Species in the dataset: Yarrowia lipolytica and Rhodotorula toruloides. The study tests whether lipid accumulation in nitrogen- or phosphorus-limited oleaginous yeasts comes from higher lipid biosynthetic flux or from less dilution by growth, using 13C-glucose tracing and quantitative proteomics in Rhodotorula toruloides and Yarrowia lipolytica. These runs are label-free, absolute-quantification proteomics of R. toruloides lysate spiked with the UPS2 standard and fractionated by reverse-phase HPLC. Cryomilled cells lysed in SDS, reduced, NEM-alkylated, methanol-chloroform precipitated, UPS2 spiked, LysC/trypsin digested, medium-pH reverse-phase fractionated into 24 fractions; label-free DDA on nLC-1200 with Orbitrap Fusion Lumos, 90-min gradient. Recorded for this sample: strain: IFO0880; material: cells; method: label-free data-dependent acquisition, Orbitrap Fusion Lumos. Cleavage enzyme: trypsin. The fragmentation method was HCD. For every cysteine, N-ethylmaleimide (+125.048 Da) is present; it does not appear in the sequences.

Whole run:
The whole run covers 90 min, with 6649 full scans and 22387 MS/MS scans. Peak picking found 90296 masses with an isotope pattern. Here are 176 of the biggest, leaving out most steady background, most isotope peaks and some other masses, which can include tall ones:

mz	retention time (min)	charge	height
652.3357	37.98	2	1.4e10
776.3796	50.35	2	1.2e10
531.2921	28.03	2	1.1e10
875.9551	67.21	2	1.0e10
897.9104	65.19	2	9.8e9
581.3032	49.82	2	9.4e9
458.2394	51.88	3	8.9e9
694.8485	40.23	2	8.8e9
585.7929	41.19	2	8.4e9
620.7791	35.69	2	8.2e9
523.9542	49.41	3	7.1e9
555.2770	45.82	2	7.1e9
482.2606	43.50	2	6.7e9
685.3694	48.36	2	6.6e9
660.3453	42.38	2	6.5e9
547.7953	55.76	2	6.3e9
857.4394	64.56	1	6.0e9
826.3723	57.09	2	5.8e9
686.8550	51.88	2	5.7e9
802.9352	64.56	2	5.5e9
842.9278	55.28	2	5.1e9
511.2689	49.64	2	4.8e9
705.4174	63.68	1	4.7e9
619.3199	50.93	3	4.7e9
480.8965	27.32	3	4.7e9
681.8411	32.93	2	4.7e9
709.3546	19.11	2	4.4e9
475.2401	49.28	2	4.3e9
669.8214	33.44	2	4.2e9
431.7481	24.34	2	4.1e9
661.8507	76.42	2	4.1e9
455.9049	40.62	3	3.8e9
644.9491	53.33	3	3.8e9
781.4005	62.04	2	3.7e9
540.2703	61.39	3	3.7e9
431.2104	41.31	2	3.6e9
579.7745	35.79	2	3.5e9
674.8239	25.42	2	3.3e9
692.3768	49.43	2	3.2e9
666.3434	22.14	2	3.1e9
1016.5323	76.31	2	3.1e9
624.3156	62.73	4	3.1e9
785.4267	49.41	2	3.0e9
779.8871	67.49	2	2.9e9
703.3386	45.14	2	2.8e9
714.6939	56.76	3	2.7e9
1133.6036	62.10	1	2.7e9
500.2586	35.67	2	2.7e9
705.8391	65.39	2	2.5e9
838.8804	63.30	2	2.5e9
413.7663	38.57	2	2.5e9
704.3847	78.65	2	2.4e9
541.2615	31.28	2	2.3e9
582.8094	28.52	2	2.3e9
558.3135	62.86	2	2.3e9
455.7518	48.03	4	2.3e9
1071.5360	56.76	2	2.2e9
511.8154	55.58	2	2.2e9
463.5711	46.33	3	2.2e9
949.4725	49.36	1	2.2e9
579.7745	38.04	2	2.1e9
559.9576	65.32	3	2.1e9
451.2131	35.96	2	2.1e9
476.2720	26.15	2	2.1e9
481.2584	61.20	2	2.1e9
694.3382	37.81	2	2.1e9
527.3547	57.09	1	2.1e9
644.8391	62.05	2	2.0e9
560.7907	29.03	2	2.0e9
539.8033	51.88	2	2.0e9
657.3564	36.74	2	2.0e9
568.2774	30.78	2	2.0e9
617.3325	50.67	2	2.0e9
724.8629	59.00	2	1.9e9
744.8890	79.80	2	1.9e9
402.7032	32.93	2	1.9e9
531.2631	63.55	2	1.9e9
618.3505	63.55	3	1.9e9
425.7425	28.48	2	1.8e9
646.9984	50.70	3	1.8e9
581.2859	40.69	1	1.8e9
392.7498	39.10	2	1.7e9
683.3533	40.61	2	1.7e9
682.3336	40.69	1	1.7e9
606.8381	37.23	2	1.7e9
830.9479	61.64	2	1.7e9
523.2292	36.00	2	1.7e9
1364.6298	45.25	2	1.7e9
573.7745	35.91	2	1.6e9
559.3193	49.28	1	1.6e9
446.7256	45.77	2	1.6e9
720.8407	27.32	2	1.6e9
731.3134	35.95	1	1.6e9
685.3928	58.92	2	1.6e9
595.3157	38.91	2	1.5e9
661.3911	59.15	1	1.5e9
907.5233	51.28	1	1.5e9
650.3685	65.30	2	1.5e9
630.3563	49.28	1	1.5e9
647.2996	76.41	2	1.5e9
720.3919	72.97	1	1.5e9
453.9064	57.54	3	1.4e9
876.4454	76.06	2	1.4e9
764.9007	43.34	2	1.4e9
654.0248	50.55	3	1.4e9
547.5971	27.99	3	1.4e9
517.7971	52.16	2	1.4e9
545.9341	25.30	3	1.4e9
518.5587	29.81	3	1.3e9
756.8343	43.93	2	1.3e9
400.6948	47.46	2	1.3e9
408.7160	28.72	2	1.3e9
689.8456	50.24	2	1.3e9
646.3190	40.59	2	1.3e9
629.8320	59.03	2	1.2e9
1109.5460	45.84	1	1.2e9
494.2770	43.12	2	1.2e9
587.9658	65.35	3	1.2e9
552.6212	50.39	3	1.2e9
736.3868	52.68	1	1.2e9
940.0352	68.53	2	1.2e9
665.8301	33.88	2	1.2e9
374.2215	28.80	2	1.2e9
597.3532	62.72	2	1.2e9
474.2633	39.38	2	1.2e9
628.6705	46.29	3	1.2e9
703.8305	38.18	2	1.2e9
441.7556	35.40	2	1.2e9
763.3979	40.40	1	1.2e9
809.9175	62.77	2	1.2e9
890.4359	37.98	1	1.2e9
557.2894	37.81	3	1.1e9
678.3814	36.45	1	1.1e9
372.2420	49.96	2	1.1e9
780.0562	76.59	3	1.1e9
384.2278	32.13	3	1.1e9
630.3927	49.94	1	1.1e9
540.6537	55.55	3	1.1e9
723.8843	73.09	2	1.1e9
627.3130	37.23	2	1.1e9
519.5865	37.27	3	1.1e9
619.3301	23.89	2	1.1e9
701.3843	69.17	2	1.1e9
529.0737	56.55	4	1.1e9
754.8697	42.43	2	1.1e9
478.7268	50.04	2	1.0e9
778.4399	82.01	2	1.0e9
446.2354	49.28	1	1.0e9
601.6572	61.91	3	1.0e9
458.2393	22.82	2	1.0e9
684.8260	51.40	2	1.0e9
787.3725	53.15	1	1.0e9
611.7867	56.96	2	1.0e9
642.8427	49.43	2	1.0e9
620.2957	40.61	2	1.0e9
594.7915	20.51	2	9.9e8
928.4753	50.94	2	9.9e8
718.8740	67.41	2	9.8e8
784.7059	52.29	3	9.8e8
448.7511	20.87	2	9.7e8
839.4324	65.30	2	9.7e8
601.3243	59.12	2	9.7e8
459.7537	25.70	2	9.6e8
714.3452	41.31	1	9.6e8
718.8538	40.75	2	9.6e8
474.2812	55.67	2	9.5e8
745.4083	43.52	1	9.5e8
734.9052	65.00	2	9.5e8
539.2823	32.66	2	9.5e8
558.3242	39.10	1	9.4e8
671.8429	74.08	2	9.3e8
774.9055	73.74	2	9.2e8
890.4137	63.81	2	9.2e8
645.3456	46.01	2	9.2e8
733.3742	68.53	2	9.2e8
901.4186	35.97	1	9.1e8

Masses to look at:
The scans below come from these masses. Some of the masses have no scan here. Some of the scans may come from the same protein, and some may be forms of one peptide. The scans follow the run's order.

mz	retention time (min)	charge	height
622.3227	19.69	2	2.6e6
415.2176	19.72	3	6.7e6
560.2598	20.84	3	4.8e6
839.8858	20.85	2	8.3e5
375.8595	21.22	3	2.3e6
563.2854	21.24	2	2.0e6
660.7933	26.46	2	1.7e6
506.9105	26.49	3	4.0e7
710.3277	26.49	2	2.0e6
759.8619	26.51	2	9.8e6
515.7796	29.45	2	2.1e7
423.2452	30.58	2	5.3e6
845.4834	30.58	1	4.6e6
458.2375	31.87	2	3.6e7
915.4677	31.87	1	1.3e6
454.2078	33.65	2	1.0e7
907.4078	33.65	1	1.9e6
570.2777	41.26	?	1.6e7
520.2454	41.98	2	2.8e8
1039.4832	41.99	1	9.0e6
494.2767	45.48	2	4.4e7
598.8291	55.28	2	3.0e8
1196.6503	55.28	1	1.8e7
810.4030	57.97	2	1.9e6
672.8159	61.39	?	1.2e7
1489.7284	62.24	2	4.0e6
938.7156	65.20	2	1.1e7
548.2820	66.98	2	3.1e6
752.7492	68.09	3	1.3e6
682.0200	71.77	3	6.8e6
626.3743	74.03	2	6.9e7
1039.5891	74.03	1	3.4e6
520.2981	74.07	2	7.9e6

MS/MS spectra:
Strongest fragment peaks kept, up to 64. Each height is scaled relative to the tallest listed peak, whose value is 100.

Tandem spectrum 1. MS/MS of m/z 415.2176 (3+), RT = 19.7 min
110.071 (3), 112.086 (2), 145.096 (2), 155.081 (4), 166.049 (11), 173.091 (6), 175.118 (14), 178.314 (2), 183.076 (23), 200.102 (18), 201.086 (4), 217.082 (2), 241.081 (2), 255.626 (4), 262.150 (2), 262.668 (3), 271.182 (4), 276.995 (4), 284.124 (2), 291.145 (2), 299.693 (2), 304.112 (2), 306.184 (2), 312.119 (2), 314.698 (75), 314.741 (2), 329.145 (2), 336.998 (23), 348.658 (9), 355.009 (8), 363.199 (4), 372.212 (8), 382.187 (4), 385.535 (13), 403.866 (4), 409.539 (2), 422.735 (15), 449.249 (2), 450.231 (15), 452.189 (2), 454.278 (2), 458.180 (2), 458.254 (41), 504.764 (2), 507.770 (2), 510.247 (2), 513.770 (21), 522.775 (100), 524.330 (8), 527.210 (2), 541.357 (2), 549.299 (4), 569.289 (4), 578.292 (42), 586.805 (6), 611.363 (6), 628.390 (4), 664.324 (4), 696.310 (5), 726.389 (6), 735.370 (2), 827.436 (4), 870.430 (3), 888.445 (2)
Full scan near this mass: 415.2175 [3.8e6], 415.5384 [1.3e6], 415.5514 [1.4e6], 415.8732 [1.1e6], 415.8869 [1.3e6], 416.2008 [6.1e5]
Identified fragments: y1 +R (175.12); y4 +PLR (541.36); y4++ (271.18); y5 +S (628.39); y5++ (314.70); y6++ +D (372.21); y7++ +T (422.74); y8++ +A (458.25); y9++ +E (522.78); y10++ +Q (586.81); b2 +AQ (200.10); b3 +E (329.15); y4-NH3 (524.33); y4-NH3++ (262.67); y5-NH3 (611.36); y5-NH3++ (306.18); y6-NH3 (726.39); y7-NH3 (827.44); y8-H2O++ (449.25); y9-H2O++ (513.77); y10-NH3++ (578.29); b2-NH3 (183.08); b3-NH3 (312.12); parent-NH3+++ (409.54); int(AT-CO) (145.10); int(AT-H2O) (155.08); int(AT) (173.09); int(EA) (201.09); int(TD) (217.08); int(TDS) (304.11); int(SPLR) (454.28); immonium R-NH3 (112.09)
Top hit: AQEATDSPLRR
Chance of being right: 99%
Source protein: Alpha-1,3-glucosyltransferase (FGENESH: predicted gene_14.165, A0A0K3CM64)

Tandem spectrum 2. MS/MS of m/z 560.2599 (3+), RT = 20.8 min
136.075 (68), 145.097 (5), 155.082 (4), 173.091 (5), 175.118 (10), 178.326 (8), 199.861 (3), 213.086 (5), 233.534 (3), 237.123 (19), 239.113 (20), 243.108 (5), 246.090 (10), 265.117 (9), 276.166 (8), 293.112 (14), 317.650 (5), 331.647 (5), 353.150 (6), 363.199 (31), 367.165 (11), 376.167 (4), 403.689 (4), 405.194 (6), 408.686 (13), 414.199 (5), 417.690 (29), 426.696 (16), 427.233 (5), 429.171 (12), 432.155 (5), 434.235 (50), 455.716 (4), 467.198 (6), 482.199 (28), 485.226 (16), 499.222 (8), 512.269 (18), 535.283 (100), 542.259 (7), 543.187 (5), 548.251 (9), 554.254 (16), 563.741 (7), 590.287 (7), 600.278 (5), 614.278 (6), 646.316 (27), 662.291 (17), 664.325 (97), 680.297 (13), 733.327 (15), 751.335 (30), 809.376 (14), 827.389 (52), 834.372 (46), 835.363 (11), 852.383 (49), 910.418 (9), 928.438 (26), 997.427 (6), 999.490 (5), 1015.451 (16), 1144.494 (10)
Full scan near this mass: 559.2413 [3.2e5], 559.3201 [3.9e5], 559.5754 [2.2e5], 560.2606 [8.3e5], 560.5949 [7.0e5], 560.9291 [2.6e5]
Identified fragments: y1 +R (175.12); y2 +T (276.17); y3 +S (363.20); y4 +A (434.24); y5 +T (535.28); y6 +E (664.33); y7 +Y (827.39); y7++ (414.20); y8 +T (928.44); b2 +TH (239.11); b4 +NE (482.20); b6 +PT (680.30); b7 +A (751.34); b7++ (376.17); b8 +T (852.38); b8++ (426.70); b9 +Y (1015.45); b10 +E (1144.49); y6-H2O (646.32); y7-H2O (809.38); y7-H2O++ (405.19); y8-H2O (910.42); y8-H2O++ (455.72); y11-H2O++ (590.29); b6-H2O (662.29); b6-H2O++ (331.65); b7-H2O (733.33); b7-H2O++ (367.17); b8-H2O (834.37); b8-NH3 (835.36); b8-H2O++ (417.69); b9-H2O (997.43); b9-H2O++ (499.22); b10-H2O++ (563.74); parent-H2O+++ (554.25); int(TA-CO) (145.10); int(TA-H2O) (155.08); int(TA) (173.09); int(TY-CO) (237.12); int(TY) (265.12); int(YE) (293.11); immonium Y (136.08)
Top hit: THNEPTATYETASTR
Chance of being right: 99%
Source protein: Acyltransferase ChoActase/COT/CPT (FGENESH: predicted gene_8.83, A0A0K3CIB6)

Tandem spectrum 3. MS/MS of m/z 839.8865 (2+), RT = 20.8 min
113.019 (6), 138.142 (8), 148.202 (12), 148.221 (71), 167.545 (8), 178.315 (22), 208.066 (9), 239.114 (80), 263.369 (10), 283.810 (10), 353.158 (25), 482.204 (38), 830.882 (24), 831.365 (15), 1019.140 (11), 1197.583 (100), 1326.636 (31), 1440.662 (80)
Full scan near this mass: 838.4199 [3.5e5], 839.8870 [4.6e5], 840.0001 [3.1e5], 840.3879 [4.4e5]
Identified fragments: y11 (1197.58); y12 +E (1326.64); y13 +N (1440.66); b2 +TH (239.11); b3 +N (353.16); b4 +E (482.20); parent-H2O++ (830.88); parent-NH3++ (831.37)
Top hit: THNEPTATYETASTR
Chance of being right: 60%
Source protein: Acyltransferase ChoActase/COT/CPT (FGENESH: predicted gene_8.83, A0A0K3CIB6), if the peptide is right

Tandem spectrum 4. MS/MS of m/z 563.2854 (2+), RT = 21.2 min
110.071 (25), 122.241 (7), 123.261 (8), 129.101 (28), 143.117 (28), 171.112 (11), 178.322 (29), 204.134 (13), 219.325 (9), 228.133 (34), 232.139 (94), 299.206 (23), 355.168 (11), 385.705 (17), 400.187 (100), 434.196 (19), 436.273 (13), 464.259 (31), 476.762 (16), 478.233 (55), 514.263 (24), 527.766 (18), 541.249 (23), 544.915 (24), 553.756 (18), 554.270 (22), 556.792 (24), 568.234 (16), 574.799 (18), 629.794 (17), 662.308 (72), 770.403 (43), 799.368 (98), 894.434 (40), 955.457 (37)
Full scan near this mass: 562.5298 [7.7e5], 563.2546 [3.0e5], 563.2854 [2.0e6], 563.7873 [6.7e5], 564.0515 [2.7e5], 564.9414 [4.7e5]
Identified fragments: y2 +GR (232.14); y4 +SN[Deamidated] (434.20); y6 +VE (662.31); y7 +H (799.37); y7++ (400.19); y9 +GV (955.46); y9++ (478.23); y10++ +V (527.77); b2 +AV (171.11); b3 +G (228.13); b5 +VH (464.26); b9 (894.43); a2 (143.12); immonium H (110.07)
Top hit: AVGVHVESN[Deamidated]GR
Chance of being right: 99%
Source protein: Acyltransferase ChoActase/COT/CPT (FGENESH: predicted gene_8.83, A0A0K3CIB6)

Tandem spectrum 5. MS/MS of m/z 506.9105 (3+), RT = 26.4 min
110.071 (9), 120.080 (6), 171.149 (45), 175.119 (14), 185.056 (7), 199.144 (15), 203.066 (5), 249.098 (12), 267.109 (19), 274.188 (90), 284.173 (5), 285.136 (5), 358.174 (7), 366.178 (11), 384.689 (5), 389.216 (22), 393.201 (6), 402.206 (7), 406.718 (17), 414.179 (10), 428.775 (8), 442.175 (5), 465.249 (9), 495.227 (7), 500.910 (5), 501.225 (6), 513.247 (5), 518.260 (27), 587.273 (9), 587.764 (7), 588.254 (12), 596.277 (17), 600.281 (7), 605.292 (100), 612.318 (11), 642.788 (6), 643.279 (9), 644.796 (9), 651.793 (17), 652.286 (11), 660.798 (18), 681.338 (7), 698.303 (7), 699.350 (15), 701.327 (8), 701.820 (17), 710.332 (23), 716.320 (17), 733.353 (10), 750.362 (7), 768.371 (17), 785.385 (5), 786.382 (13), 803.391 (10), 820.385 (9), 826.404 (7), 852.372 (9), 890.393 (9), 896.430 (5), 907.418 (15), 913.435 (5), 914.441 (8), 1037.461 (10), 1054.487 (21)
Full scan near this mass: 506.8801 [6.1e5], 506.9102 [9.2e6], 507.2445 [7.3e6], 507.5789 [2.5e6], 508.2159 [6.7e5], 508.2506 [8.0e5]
Identified fragments: y1 +R (175.12); y2 +V (274.19); y3 +D (389.22); y4 +E (518.26); y5 +S (605.29); y6 +Q (733.35); y7 +S (820.39); y8 +S (907.42); y9 +F (1054.49); y10++ +H (596.28); y11++ +E (660.80); y12++ +V (710.33); b2 +VV (199.14); b4 +EH (465.25); b5 +F (612.32); b6 +S (699.35); b7 +S (786.38); b8 +Q (914.44); y6-NH3 (716.32); y6-H2O++ (358.17); y8-NH3 (890.39); y9-NH3 (1037.46); y10-NH3++ (587.76); y11-H2O++ (651.79); y11-NH3++ (652.29); y12-H2O++ (701.33); y12-NH3++ (701.82); b6-H2O (681.34); b7-H2O (768.37); b7-H2O++ (384.69); b8-H2O (896.43); a2 (171.15); parent-H2O+++ (500.91); int(EH-H2O) (249.10); int(EH) (267.11); int(HF) (285.14); int(VEH) (366.18); int(EHF) (414.18); int(VEHF) (513.25); immonium H (110.07); immonium F (120.08)
Top hit: VVEHFSSQSEDVR
Chance of being right: 99%
Source protein: Armadillo-type fold (FGENESH: predicted gene_6.8, A0A0K3CFC4)

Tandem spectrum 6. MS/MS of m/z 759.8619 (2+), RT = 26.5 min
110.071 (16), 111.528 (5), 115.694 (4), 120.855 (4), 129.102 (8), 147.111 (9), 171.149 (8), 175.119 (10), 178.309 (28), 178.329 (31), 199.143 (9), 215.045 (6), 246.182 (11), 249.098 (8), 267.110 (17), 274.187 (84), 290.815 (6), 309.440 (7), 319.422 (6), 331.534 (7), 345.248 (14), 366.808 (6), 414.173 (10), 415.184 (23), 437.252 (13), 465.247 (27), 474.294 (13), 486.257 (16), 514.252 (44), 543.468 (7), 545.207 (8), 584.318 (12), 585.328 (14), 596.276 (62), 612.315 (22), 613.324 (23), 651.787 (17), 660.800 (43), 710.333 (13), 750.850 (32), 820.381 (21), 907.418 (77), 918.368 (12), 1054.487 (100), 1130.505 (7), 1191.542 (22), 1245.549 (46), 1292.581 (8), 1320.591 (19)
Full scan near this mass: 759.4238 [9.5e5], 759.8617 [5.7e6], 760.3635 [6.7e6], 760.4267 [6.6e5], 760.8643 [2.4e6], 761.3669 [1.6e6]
The same neutral mass as scan 5, in a different charge state and at about the same time. Recurring here: that scan's y1, y2, y7, y8, y9, y10++, y11++ and y12++.
Identified fragments: y1 +R (175.12); y2 +V (274.19); y7 (820.38); y8 +S (907.42); y9 +F (1054.49); y10 +H (1191.54); y10++ (596.28); y11 +E (1320.59); y11++ (660.80); y12++ +V (710.33); b2 +VV (199.14); b4 +EH (465.25); b5 +F (612.32); b10 (1130.51); b11 +D (1245.55); y11-H2O++ (651.79); a2 (171.15); a4 (437.25); a5 (584.32); parent-H2O++ (750.85); int(EH-H2O) (249.10); int(EH) (267.11); immonium H (110.07)
Top hit: VVEHFSSQSEDVR
Chance of being right: 99%
Source protein: Armadillo-type fold (FGENESH: predicted gene_6.8, A0A0K3CFC4)

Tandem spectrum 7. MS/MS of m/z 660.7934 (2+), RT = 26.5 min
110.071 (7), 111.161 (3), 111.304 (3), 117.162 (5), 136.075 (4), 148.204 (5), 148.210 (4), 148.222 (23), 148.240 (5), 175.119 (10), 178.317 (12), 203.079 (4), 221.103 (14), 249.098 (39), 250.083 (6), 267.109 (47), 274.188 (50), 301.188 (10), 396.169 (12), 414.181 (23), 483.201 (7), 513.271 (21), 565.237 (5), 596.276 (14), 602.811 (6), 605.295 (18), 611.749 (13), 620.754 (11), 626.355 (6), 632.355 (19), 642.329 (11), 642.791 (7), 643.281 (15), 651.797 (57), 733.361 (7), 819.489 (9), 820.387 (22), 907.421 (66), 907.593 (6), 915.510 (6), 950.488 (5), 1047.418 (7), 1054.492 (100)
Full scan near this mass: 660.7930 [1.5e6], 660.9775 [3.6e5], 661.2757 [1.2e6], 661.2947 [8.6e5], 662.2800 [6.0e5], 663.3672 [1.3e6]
Compared with scan 6, the neutral mass is about 198.14 Da lighter. Recurring here: scan 6's y1, y2, y7, y8, y9 and y10++. Moved by the same mass: scan 6's b4 to 267.11 (b2 here), b5 to 414.18 (b3 here), b11 to 1047.42 (b9 here).
Identified fragments: y1 +R (175.12); y2 +V (274.19); y5 +SED (605.30); y6 +Q (733.36); y7 +S (820.39); y8 +S (907.42); y9 +F (1054.49); y10++ +H (596.28); b2 +EH (267.11); b3 +F (414.18); b9 (1047.42); b2-H2O (249.10); b3-H2O (396.17); b4-H2O (483.20); b10-NH3++ (565.24); parent-H2O++ (651.80); immonium H (110.07)
Top hit: EHFSSQSEDVR
Chance of being right: 99%
Source protein: Armadillo-type fold (FGENESH: predicted gene_6.8, A0A0K3CFC4)

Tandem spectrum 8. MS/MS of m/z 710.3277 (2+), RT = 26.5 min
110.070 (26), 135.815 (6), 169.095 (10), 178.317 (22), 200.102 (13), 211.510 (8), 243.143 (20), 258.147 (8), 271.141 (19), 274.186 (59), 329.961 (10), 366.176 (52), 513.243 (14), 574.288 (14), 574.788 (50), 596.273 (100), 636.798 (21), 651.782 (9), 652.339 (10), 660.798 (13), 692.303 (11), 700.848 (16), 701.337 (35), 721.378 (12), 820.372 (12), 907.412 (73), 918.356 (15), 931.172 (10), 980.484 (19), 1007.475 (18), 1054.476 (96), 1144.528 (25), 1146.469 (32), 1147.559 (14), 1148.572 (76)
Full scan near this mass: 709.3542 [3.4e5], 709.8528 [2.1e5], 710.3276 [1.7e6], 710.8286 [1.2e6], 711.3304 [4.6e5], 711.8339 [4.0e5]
Against scan 6, the neutral mass is about 99.07 Da lighter. The two peak together, so the shorter may have broken off the longer in the ion source. The peaks in common include that scan's y2, y7, y8, y9, y10++ and y11++. Shifted by that mass: that scan's b4 to 366.18 (b3 here), b5 to 513.24 (b4 here), b11 to 1146.47 (b10 here).
Identified fragments: y2 +VR (274.19); y7 (820.37); y8 +S (907.41); y9 +F (1054.48); y10++ +H (596.27); y11++ +E (660.80); b3 +VEH (366.18); b4 +F (513.24); b10 (1146.47); y11-H2O++ (651.78); immonium H (110.07)
Top hit: VEHFSSQSEDVR
Chance of being right: 99%
Source protein: Armadillo-type fold (FGENESH: predicted gene_6.8, A0A0K3CFC4)

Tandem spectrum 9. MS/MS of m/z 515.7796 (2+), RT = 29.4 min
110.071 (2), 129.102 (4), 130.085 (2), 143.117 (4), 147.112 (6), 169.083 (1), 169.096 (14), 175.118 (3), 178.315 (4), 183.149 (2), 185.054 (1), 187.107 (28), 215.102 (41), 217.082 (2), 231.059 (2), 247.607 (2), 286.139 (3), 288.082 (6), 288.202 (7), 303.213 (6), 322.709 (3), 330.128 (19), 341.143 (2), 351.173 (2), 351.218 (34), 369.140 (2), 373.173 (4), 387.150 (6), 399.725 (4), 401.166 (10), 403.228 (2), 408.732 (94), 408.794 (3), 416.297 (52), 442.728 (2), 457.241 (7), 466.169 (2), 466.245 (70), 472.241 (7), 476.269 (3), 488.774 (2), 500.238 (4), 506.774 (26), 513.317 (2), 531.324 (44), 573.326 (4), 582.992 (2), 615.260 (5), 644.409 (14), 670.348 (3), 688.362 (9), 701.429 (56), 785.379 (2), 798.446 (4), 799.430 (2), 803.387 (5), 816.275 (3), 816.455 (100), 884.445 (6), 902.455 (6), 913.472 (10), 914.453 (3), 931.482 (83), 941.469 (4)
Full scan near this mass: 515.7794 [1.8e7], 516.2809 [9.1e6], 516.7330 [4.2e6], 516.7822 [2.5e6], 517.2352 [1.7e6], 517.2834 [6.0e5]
Identified fragments: y1 +K (147.11); y2 +R (303.21); y3 +I (416.30); y4 +D (531.32); y5 +L (644.41); y5++ (322.71); y6 +G (701.43); y6++ (351.22); y7 +D (816.46); y7++ (408.73); y8 +D (931.48); y8++ (466.25); b2 +VD (215.10); b3 +D (330.13); b4 +G (387.15); b5 +L (500.24); b6 +D (615.26); b8 +IR (884.45); b8++ (442.73); y1-H2O (129.10); y1-NH3 (130.09); y4-H2O (513.32); y7-H2O (798.45); y7-NH3 (799.43); y7-H2O++ (399.73); y8-H2O (913.47); y8-NH3 (914.45); y8-H2O++ (457.24); b4-H2O (369.14); a2 (187.11); a5 (472.24); parent-H2O++ (506.77); int(DD) (231.06); int(DGL) (286.14); int(DDG) (288.08); int(DDGL) (401.17)
Top hit: VDDGLDIRK
Chance of being right: 99%
Source protein: Armadillo-type fold (FGENESH: predicted gene_6.8, A0A0K3CFC4)

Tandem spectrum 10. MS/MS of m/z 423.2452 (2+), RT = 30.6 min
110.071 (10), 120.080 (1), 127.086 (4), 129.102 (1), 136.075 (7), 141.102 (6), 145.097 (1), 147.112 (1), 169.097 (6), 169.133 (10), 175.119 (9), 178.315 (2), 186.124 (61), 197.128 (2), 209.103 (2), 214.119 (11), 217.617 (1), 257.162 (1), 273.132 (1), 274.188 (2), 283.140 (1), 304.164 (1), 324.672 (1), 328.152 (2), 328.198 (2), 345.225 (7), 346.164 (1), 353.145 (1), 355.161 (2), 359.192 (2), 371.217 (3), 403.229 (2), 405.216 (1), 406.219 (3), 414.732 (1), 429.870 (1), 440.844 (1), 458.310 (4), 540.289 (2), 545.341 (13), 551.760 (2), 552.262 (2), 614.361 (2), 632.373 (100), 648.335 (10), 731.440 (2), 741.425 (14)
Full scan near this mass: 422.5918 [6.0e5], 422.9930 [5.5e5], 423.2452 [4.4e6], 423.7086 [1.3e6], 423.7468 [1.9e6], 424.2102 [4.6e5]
Identified fragments: y1 +R (175.12); y2 +V (274.19); y3 +A (345.23); y4 +L (458.31); y5 +S (545.34); y6 +S (632.37); y7 +V (731.44); b2 +NV (214.12); y2-NH3 (257.16); y3-NH3 (328.20); y6-H2O (614.36); b3-H2O (283.14); a2 (186.12); parent-NH3++ (414.73); int(SSLA) (359.19)
Top hit: NVSSLAVR
Chance of being right: 99%
Source protein: Beta-lactamase-like protein (FGENESH: predicted gene_2.3, A0A0K3C7Z1)

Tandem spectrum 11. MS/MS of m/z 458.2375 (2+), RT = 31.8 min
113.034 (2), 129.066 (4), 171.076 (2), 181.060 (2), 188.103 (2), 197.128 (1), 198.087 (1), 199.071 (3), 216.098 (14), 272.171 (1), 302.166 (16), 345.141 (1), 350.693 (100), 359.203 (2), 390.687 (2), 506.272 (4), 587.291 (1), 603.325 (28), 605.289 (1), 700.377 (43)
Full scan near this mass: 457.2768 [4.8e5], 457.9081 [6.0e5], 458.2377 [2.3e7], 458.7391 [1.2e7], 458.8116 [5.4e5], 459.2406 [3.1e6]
Identified fragments: y2 +PR (272.17); y3 +S (359.20); y4 +F (506.27); y5 +P (603.33); y5++ (302.17); y6 +P (700.38); y6++ (350.69); b2 +TN (216.10); b2-H2O (198.09); b2-NH3 (199.07); a2 (188.10)
Top hit: TNPPFSPR
Chance of being right: 99%
Source protein: BY PROTMAP: gi|472583872|gb|EMS21488.1| MFS phosphate transporter [Rhodosporidium toruloides NP11] gi|647403642|emb|CDR49731.1| RHTO0S31e00342g1_1 [Rhodosporidium toruloides] (FGENESH: predicted gene_16.54, A0A0K3CR36)

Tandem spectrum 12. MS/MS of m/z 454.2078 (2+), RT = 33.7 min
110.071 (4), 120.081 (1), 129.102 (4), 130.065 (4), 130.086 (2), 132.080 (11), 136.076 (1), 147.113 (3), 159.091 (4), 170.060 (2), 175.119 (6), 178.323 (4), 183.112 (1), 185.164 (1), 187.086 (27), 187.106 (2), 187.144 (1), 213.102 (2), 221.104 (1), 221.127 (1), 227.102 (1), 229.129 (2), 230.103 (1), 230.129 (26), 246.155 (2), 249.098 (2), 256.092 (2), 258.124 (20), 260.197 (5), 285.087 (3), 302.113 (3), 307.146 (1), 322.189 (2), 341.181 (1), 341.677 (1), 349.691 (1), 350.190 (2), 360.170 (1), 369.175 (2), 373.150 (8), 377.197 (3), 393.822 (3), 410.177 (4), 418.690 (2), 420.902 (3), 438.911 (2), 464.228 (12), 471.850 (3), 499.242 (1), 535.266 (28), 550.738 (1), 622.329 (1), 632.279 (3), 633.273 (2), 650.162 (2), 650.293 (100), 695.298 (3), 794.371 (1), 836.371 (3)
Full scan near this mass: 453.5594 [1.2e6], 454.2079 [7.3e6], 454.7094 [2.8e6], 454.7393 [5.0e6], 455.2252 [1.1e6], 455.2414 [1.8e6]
Identified fragments: y1 +R (175.12); y2 +A (246.16); y3 +M (377.20); y4 +S (464.23); y5 +A (535.27); y6 +D (650.29); y7 +W (836.37); y7++ (418.69); b2 +AW (258.12); b3 +D (373.15); y2-NH3 (229.13); y3-NH3 (360.17); y6-H2O (632.28); y7-NH3++ (410.18); a2 (230.13); int(WD) (302.11); immonium W (159.09)
Top hit: AWDASMAR
Chance of being right: 99%
Source protein: Alpha-1,3-glucosyltransferase (FGENESH: predicted gene_14.165, A0A0K3CM64)

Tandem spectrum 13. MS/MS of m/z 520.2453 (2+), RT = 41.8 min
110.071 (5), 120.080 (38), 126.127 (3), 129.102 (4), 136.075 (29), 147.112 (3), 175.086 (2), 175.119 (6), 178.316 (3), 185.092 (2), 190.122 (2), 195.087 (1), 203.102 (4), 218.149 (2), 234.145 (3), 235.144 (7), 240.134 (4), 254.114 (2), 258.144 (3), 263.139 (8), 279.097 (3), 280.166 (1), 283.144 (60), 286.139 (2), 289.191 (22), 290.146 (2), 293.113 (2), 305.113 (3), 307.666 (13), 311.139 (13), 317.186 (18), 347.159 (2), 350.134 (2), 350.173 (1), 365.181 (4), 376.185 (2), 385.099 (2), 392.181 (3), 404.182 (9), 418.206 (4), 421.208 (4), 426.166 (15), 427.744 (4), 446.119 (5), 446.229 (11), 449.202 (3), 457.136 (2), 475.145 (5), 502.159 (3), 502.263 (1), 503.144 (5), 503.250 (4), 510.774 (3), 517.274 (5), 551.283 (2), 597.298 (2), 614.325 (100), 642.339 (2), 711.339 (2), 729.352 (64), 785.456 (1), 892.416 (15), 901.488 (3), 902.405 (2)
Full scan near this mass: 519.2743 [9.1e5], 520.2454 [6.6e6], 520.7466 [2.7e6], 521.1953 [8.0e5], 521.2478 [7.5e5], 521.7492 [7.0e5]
Identified fragments: y1 +R (175.12); y2 +D (290.15); y3 +Q (418.21); y4 +V (517.27); y5 +P (614.33); y5++ (307.67); y6 +D (729.35); y6++ (365.18); y7 +Y (892.42); b2 +FY (311.14); b3 +D (426.17); y5-NH3 (597.30); y6-H2O (711.34); a2 (283.14); int(YD) (279.10); immonium F (120.08); immonium Y (136.08)
Top hit: FYDPVQDR
Chance of being right: 99%
Source protein: BY PROTMAP: gi|472583872|gb|EMS21488.1| MFS phosphate transporter [Rhodosporidium toruloides NP11] gi|647403642|emb|CDR49731.1| RHTO0S31e00342g1_1 [Rhodosporidium toruloides] (FGENESH: predicted gene_16.54, A0A0K3CR36)

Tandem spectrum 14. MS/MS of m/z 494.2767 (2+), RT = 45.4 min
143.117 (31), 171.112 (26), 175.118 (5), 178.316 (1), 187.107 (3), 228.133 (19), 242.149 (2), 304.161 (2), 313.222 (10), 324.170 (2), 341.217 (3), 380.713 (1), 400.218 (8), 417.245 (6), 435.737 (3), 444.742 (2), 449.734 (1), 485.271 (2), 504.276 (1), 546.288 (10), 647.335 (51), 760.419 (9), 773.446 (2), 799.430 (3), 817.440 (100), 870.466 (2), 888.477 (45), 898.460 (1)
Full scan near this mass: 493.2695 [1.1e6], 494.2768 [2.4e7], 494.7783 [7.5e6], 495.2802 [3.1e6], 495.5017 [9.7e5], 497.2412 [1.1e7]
Identified fragments: y1 +R (175.12); y2 +E (304.16); y3 +L (417.25); y4 +E (546.29); y5 +T (647.34); y5++ (324.17); y6 +L (760.42); y6++ (380.71); y7 +G (817.44); y8 +A (888.48); y8++ (444.74); b2 +VA (171.11); b3 +G (228.13); b4 +L (341.22); y3-NH3 (400.22); y7-H2O (799.43); y8-H2O (870.47); y8-H2O++ (435.74); a2 (143.12); a4 (313.22); parent-H2O++ (485.27); int(AGL) (242.15)
Top hit: VAGLTELER
Chance of being right: 99%
Source protein: Pol II transcription elongation factor (FGENESH: predicted gene_2.220, A0A0K3C9I1)

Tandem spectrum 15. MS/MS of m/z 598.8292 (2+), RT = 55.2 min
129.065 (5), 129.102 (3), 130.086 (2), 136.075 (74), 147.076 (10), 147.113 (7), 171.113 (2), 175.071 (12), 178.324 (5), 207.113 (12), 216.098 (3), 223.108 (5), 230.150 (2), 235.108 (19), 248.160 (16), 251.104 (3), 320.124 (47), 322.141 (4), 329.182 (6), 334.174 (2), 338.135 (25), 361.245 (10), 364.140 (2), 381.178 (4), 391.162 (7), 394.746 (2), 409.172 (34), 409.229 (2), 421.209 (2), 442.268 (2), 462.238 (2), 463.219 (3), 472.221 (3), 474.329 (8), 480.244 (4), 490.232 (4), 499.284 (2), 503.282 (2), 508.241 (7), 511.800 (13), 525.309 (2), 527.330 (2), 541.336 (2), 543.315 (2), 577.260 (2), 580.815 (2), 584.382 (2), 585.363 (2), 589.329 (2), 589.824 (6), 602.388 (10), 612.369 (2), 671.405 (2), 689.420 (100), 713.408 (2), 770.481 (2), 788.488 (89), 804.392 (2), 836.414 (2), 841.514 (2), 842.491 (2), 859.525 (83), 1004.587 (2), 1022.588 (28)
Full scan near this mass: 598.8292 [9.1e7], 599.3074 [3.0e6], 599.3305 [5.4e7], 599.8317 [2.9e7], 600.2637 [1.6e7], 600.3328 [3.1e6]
Identified fragments: y1 +K (147.11); y2 +T (248.16); y3 +L (361.25); y4 +L (474.33); y5 +Q (602.39); y6 +S (689.42); y7 +V (788.49); y7++ (394.75); y8 +A (859.53); y9 +Y (1022.59); y9++ (511.80); b2 +SS (175.07); b3 +Y (338.14); b4 +A (409.17); b5 +V (508.24); b8 +SQL (836.41); y1-H2O (129.10); y1-NH3 (130.09); y2-H2O (230.15); y5-H2O (584.38); y5-NH3 (585.36); y6-H2O (671.41); y7-H2O (770.48); y8-H2O (841.51); y8-NH3 (842.49); y9-H2O (1004.59); y9-NH3++ (503.28); b3-H2O (320.12); b4-H2O (391.16); b5-H2O (490.23); b6-H2O (577.26); a2 (147.08); a4 (381.18); a5 (480.24); parent-H2O++ (589.82); int(AV) (171.11); int(YA-CO) (207.11); int(SQ) (216.10); int(SY-CO) (223.11); int(YA) (235.11); int(SY) (251.10); int(SYA) (322.14); int(SQL) (329.18); int(YAV) (334.17); int(SYAV) (421.21); int(SQLL) (442.27); immonium Y (136.08)
Top hit: SSYAVSQLLTK
Chance of being right: 99%
Source protein: Armadillo-type fold (FGENESH: predicted gene_6.8, A0A0K3CFC4)

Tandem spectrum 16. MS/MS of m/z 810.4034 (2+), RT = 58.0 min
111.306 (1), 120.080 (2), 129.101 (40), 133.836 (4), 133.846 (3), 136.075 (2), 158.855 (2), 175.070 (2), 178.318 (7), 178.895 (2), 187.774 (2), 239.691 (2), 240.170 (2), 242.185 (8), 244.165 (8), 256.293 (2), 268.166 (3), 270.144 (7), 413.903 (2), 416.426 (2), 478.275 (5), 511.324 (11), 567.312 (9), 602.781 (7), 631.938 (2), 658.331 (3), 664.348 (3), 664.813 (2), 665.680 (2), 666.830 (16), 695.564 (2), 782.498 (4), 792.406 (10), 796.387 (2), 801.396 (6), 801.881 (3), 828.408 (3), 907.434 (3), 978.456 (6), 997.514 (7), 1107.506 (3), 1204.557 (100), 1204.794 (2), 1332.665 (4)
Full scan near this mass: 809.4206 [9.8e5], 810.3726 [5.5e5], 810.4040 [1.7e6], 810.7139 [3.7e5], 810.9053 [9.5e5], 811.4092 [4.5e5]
Identified fragments: y4 (478.28); y6 +GE (664.35); y7 +Q (792.41); y8 +D (907.43); y9 +A (978.46); y10 +E (1107.51); y11 +P (1204.56); y11++ (602.78); y12 +K (1332.67); y12++ (666.83); b2 +SS (175.07); b8 (828.41); b3-H2O (270.14); parent-H2O++ (801.40); parent-NH3++ (801.88); int(IK) (242.19); immonium F (120.08)
Top hit: SSIKPEADQGEGVFR
Chance of being right: 99%
Source protein: INO80 complex subunit B-like conserved region domain-containing protein (AAT19DRAFT_9367, A0A2T0A1Z0)

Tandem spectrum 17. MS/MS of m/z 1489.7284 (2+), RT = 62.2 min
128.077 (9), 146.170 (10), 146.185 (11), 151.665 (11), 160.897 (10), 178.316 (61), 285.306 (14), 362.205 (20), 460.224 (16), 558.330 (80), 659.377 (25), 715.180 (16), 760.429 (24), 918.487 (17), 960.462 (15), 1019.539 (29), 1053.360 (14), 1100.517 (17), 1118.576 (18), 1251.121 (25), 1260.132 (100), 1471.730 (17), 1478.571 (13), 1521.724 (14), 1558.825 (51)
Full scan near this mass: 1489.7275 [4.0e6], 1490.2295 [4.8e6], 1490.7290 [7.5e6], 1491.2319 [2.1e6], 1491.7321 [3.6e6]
Identified fragments: y4 (362.21); y6 +PV (558.33); y7 +T (659.38); y8 +T (760.43); y10 +GT (918.49); y11 +T (1019.54); y17 (1558.83); y28++ (1260.13); b4 (460.22); b9 (960.46); y28-H2O++ (1251.12); b11-H2O (1100.52)
Top hit: SLMQPNAFAGTSGGTPTGANVTGTTTPVTGGK
Chance of being right: 90%
Source protein: FGENESH: predicted gene_12.163 protein (FGENESH: predicted gene_12.163, A0A0K3CN73)

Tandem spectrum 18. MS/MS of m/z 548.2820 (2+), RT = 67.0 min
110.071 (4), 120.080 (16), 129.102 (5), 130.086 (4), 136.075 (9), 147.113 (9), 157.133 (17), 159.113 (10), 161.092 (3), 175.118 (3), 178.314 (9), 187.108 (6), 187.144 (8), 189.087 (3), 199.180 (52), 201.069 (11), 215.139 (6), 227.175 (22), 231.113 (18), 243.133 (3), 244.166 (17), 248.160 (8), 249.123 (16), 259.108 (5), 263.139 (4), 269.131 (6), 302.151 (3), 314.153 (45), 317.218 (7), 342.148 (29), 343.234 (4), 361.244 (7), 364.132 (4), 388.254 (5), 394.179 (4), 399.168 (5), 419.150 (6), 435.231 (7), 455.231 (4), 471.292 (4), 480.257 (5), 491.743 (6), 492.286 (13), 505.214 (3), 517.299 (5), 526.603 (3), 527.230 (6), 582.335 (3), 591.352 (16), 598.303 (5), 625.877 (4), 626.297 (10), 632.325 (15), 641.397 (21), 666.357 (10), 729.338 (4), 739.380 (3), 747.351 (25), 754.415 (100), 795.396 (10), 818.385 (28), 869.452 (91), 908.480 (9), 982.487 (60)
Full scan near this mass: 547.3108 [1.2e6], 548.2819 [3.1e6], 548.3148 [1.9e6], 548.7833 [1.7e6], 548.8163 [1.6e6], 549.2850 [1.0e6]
Identified fragments: y1 +K (147.11); y2 +T (248.16); y3 +L (361.24); y4 +M (492.29); y5 +V (591.35); y6 +Y (754.42); y7 +C (982.49); y7++ (491.74); b2 +LC (342.15); b3 +Y (505.21); y1-H2O (129.10); y1-NH3 (130.09); y3-H2O (343.23); a2 (314.15); int(YVM) (394.18); immonium Y (136.08)
Top hit: LCYVMLTK
Chance of being right: 99%
Source protein: Armadillo-type fold (FGENESH: predicted gene_6.8, A0A0K3CFC4)
Another precursor seems to contribute: ILCGIQVPK [z=2] - b2 (227.18); y2 (244.17); b3 (455.23); y4 (471.29); y6 (641.40); y7 (869.45)

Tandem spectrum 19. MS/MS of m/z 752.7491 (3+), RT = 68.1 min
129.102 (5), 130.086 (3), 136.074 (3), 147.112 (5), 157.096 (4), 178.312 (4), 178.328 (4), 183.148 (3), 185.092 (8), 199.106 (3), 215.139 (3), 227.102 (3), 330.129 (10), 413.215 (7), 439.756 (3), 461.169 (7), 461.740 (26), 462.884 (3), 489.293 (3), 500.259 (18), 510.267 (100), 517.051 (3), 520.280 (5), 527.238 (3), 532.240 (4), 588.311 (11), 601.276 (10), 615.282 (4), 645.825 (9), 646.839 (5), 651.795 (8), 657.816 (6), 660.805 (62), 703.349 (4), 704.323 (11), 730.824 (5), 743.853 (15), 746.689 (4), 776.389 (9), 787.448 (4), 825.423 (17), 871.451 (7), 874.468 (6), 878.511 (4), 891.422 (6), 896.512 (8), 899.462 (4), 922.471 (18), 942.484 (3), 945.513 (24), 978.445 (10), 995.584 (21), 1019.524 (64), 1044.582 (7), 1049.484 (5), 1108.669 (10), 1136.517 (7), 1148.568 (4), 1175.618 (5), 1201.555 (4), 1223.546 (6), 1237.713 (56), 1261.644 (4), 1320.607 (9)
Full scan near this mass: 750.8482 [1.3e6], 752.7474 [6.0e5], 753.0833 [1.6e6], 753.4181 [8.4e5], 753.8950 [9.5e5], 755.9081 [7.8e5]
Identified fragments: y5 (500.26); y6 +D (615.28); y8 +PL (825.42); y8++ (413.22); y9 +P (922.47); y9++ (461.74); y10 +P (1019.52); y10++ (510.27); y11 +E (1148.57); y12 +L (1261.64); b9 (896.51); b10 +V (995.58); b11 +L (1108.67); b12 +E (1237.71); b9-H2O (878.51); b9-H2O++ (439.76); b10-H2O++ (489.29); int(EP-CO) (199.11); int(IT) (215.14); int(EP) (227.10)
Top hit: KPITLANGTVLEPPPLDPNGGR
Chance of being right: 90%
Source protein: Beta-lactamase-like protein (FGENESH: predicted gene_2.3, A0A0K3C7Z1)

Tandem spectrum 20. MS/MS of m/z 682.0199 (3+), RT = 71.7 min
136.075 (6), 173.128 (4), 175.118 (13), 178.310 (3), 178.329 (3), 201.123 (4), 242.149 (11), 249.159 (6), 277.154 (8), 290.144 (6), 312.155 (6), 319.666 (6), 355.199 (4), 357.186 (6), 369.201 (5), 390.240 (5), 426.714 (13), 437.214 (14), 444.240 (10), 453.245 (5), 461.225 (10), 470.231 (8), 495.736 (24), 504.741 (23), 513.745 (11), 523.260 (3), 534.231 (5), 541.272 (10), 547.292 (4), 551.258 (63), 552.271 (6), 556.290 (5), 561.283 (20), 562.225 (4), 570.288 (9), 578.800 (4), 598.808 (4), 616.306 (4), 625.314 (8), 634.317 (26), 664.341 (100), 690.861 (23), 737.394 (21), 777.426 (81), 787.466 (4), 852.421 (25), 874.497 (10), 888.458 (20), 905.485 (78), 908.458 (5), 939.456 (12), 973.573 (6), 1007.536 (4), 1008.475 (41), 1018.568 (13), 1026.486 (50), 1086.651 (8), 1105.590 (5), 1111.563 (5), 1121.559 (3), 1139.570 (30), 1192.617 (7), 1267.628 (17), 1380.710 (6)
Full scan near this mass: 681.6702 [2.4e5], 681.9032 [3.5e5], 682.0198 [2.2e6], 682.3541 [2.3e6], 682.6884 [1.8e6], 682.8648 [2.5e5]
Identified fragments: y1 +R (175.12); y2 +D (290.14); y3 +F (437.21); y4 +N (551.26); y5 +I (664.34); y6 +L (777.43); y7 +Q (905.49); y7++ (453.25); y8 +L (1018.57); y9 +S (1105.59); b3 +AER (357.19); b5 +PS (541.27); b6++ +P (319.67); b7 +V (737.39); b7++ (369.20); b8 +D (852.42); b8++ (426.71); b9 +S (939.46); b9++ (470.23); b10 +S (1026.49); b10++ (513.75); b11 +L (1139.57); b11++ (570.29); b12 +Q (1267.63); b12++ (634.32); b13 +L (1380.71); b13++ (690.86); y4-NH3 (534.23); y7-NH3 (888.46); y7-H2O++ (444.24); b5-H2O (523.26); b9-H2O++ (461.23); b10-H2O (1008.48); b10-H2O++ (504.74); b11-H2O (1121.56); b11-H2O++ (561.28); b12-H2O++ (625.31); int(SL-CO) (173.13); int(SL) (201.12); int(LQ) (242.15); int(PVD) (312.16)
Top hit: AERPSPVDSSLQLINFDR
Chance of being right: 99%
Source protein: BY PROTMAP: gi|472585758|gb|EMS23309.1| Ras-like guanine nucleotide exchange factor [Rhodosporidium toruloides NP11] gi|647400555|emb|CDR46122.1| RHTO0S12e00694g1_1 [Rhodosporidium toruloides] (FGENESH: predicted gene_14.243, A0A0K3CQ78)

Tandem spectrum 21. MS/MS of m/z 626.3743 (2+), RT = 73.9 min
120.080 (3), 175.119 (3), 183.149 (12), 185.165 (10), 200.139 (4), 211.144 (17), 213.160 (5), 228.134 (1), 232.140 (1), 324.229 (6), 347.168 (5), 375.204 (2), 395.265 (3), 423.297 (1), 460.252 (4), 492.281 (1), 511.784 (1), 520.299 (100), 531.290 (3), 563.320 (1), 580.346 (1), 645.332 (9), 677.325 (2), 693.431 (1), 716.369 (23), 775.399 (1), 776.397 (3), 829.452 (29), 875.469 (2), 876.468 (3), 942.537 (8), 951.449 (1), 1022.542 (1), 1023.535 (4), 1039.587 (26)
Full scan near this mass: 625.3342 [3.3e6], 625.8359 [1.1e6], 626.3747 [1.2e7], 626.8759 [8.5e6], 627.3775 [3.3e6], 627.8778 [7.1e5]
Identified fragments: y1 +R (175.12); y3 +GD (347.17); y4 +I (460.25); y5 +A (531.29); y6 +N (645.33); y7 +A (716.37); y8 +I (829.45); y9 +L (942.54); y10 +P (1039.59); y10++ (520.30); b2 +LV (213.16); b4 +PL (423.30); y10-NH3++ (511.78); a2 (185.17); int(PL-CO) (183.15); int(PL) (211.14); int(PLI) (324.23); int(PLIA) (395.27); int(PLIANA) (580.35)
Top hit: LVPLIANAIGDR
Chance of being right: 99%
Source protein: Armadillo-type fold (FGENESH: predicted gene_6.8, A0A0K3CFC4)

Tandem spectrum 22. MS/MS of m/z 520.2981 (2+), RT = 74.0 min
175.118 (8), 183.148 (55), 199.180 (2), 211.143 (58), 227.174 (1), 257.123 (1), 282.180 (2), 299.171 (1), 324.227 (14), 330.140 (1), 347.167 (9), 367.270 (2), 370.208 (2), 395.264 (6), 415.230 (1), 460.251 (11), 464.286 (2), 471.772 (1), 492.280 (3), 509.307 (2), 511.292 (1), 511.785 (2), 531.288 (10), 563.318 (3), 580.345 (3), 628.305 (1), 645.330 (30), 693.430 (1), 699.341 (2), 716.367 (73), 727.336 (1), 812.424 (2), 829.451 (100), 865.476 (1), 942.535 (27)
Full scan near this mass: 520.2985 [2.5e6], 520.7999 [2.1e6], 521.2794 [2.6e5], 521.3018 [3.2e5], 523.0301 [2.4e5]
Relative to scan 21, the neutral mass is about 212.15 Da lighter. Shared peaks include scan 21's y1, y3, y4, y5, y6, y7, y8 and y9. Shifted by that mass: that scan's b4 to 211.14 (b2 here).
Identified fragments: y1 +R (175.12); y3 +GD (347.17); y4 +I (460.25); y5 +A (531.29); y6 +N (645.33); y7 +A (716.37); y8 +I (829.45); y8++ (415.23); y9 +L (942.54); y9++ (471.77); b2 +PL (211.14); b3 +I (324.23); b4 +A (395.26); b5 +N (509.31); b6 +A (580.35); b7 +I (693.43); b9 +GD (865.48); y3-NH3 (330.14); y6-NH3 (628.31); y7-NH3 (699.34); y8-NH3 (812.42); b5-NH3 (492.28); b6-NH3 (563.32); a2 (183.15); a4 (367.27); parent-H2O++ (511.29); parent-NH3++ (511.79); int(LI-CO) (199.18); int(LI) (227.17); int(ANA) (257.12); int(IAN) (299.17); int(IANA) (370.21)
Top hit: PLIANAIGDR
Chance of being right: 99%
Source protein: Armadillo-type fold (FGENESH: predicted gene_6.8, A0A0K3CFC4)

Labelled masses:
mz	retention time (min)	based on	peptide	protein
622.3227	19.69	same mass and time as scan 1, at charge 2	AQEATDSPLRR	Alpha-1,3-glucosyltransferase (A0A0K3CM64)
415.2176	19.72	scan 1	AQEATDSPLRR	Alpha-1,3-glucosyltransferase (A0A0K3CM64)
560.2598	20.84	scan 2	THNEPTATYETASTR	Acyltransferase ChoActase/COT/CPT (A0A0K3CIB6)
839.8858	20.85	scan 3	THNEPTATYETASTR (uncertain)	Acyltransferase ChoActase/COT/CPT (A0A0K3CIB6), if the peptide is right
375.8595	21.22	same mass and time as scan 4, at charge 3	AVGVHVESN[Deamidated]GR	Acyltransferase ChoActase/COT/CPT (A0A0K3CIB6)
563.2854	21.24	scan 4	AVGVHVESN[Deamidated]GR	Acyltransferase ChoActase/COT/CPT (A0A0K3CIB6)
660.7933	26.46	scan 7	EHFSSQSEDVR	Armadillo-type fold (A0A0K3CFC4)
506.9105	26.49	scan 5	VVEHFSSQSEDVR	Armadillo-type fold (A0A0K3CFC4)
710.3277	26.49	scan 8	VEHFSSQSEDVR	Armadillo-type fold (A0A0K3CFC4)
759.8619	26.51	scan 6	VVEHFSSQSEDVR	Armadillo-type fold (A0A0K3CFC4)
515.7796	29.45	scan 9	VDDGLDIRK	Armadillo-type fold (A0A0K3CFC4)
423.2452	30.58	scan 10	NVSSLAVR	Beta-lactamase-like protein (A0A0K3C7Z1)
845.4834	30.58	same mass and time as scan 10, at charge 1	NVSSLAVR	Beta-lactamase-like protein (A0A0K3C7Z1)
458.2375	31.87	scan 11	TNPPFSPR	BY PROTMAP: gi|472583872|gb|EMS21488.1| MFS phosphate transporter [Rhodosporidium toruloides NP11] gi|647403642|emb|CDR49731.1| RHTO0S31e00342g1_1 [Rhodosporidium toruloides] (A0A0K3CR36)
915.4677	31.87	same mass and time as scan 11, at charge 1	TNPPFSPR	BY PROTMAP: gi|472583872|gb|EMS21488.1| MFS phosphate transporter [Rhodosporidium toruloides NP11] gi|647403642|emb|CDR49731.1| RHTO0S31e00342g1_1 [Rhodosporidium toruloides] (A0A0K3CR36)
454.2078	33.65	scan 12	AWDASMAR	Alpha-1,3-glucosyltransferase (A0A0K3CM64)
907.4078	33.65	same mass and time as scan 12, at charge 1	AWDASMAR	Alpha-1,3-glucosyltransferase (A0A0K3CM64)
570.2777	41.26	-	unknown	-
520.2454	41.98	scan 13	FYDPVQDR	BY PROTMAP: gi|472583872|gb|EMS21488.1| MFS phosphate transporter [Rhodosporidium toruloides NP11] gi|647403642|emb|CDR49731.1| RHTO0S31e00342g1_1 [Rhodosporidium toruloides] (A0A0K3CR36)
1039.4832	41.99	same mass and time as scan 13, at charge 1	FYDPVQDR	BY PROTMAP: gi|472583872|gb|EMS21488.1| MFS phosphate transporter [Rhodosporidium toruloides NP11] gi|647403642|emb|CDR49731.1| RHTO0S31e00342g1_1 [Rhodosporidium toruloides] (A0A0K3CR36)
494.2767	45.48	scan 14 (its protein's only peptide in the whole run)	VAGLTELER	Pol II transcription elongation factor (A0A0K3C9I1) (rests on one peptide)
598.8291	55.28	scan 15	SSYAVSQLLTK	Armadillo-type fold (A0A0K3CFC4)
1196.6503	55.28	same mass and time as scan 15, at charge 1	SSYAVSQLLTK	Armadillo-type fold (A0A0K3CFC4)
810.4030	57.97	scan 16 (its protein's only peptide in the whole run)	SSIKPEADQGEGVFR	INO80 complex subunit B-like conserved region domain-containing protein (A0A2T0A1Z0) (rests on one peptide)
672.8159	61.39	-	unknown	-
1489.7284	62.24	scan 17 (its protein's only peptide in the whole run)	SLMQPNAFAGTSGGTPTGANVTGTTTPVTGGK	FGENESH: predicted gene_12.163 protein (A0A0K3CN73) (rests on one peptide)
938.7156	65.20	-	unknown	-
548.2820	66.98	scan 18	LCYVMLTK	Armadillo-type fold (A0A0K3CFC4)
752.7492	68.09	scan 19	KPITLANGTVLEPPPLDPNGGR	Beta-lactamase-like protein (A0A0K3C7Z1)
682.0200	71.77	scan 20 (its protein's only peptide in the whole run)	AERPSPVDSSLQLINFDR	BY PROTMAP: gi|472585758|gb|EMS23309.1| Ras-like guanine nucleotide exchange factor [Rhodosporidium toruloides NP11] gi|647400555|emb|CDR46122.1| RHTO0S12e00694g1_1 [Rhodosporidium toruloides] (A0A0K3CQ78) (rests on one peptide)
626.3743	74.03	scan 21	LVPLIANAIGDR	Armadillo-type fold (A0A0K3CFC4)
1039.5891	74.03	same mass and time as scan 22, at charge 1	PLIANAIGDR	Armadillo-type fold (A0A0K3CFC4)
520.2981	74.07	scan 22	PLIANAIGDR	Armadillo-type fold (A0A0K3CFC4)

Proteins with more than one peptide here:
- Scans 1 and 12: 2 peptides of Alpha-1,3-glucosyltransferase (FGENESH: predicted gene_14.165, A0A0K3CM64). These scans cover residues 119-129 and 202-209 of its 796 residues.
- Scans 2 and 4: 2 peptides of Acyltransferase ChoActase/COT/CPT (FGENESH: predicted gene_8.83, A0A0K3CIB6). These scans cover residues 395-405 and 515-529 of its 704 residues. Scan 3 may belong here too.
- Scans 5, 6, 7, 8, 9, 15, 18, 21 and 22: 8 peptides of Armadillo-type fold (FGENESH: predicted gene_6.8, A0A0K3CFC4). These scans cover residues 4-14, 560-571, 924-936, 1138-1146 and 1185-1192 of its 1290 residues.
- Scans 10 and 19: 2 peptides of Beta-lactamase-like protein (FGENESH: predicted gene_2.3, A0A0K3C7Z1). These scans cover residues 23-30 and 247-268 of its 440 residues.
- Scans 11 and 13: 2 peptides of BY PROTMAP: gi|472583872|gb|EMS21488.1| MFS phosphate transporter [Rhodosporidium toruloides NP11] gi|647403642|emb|CDR49731.1| RHTO0S31e00342g1_1 [Rhodosporidium toruloides] (FGENESH: predicted gene_16.54, A0A0K3CR36). These scans cover residues 279-286 and 580-587 of its 668 residues.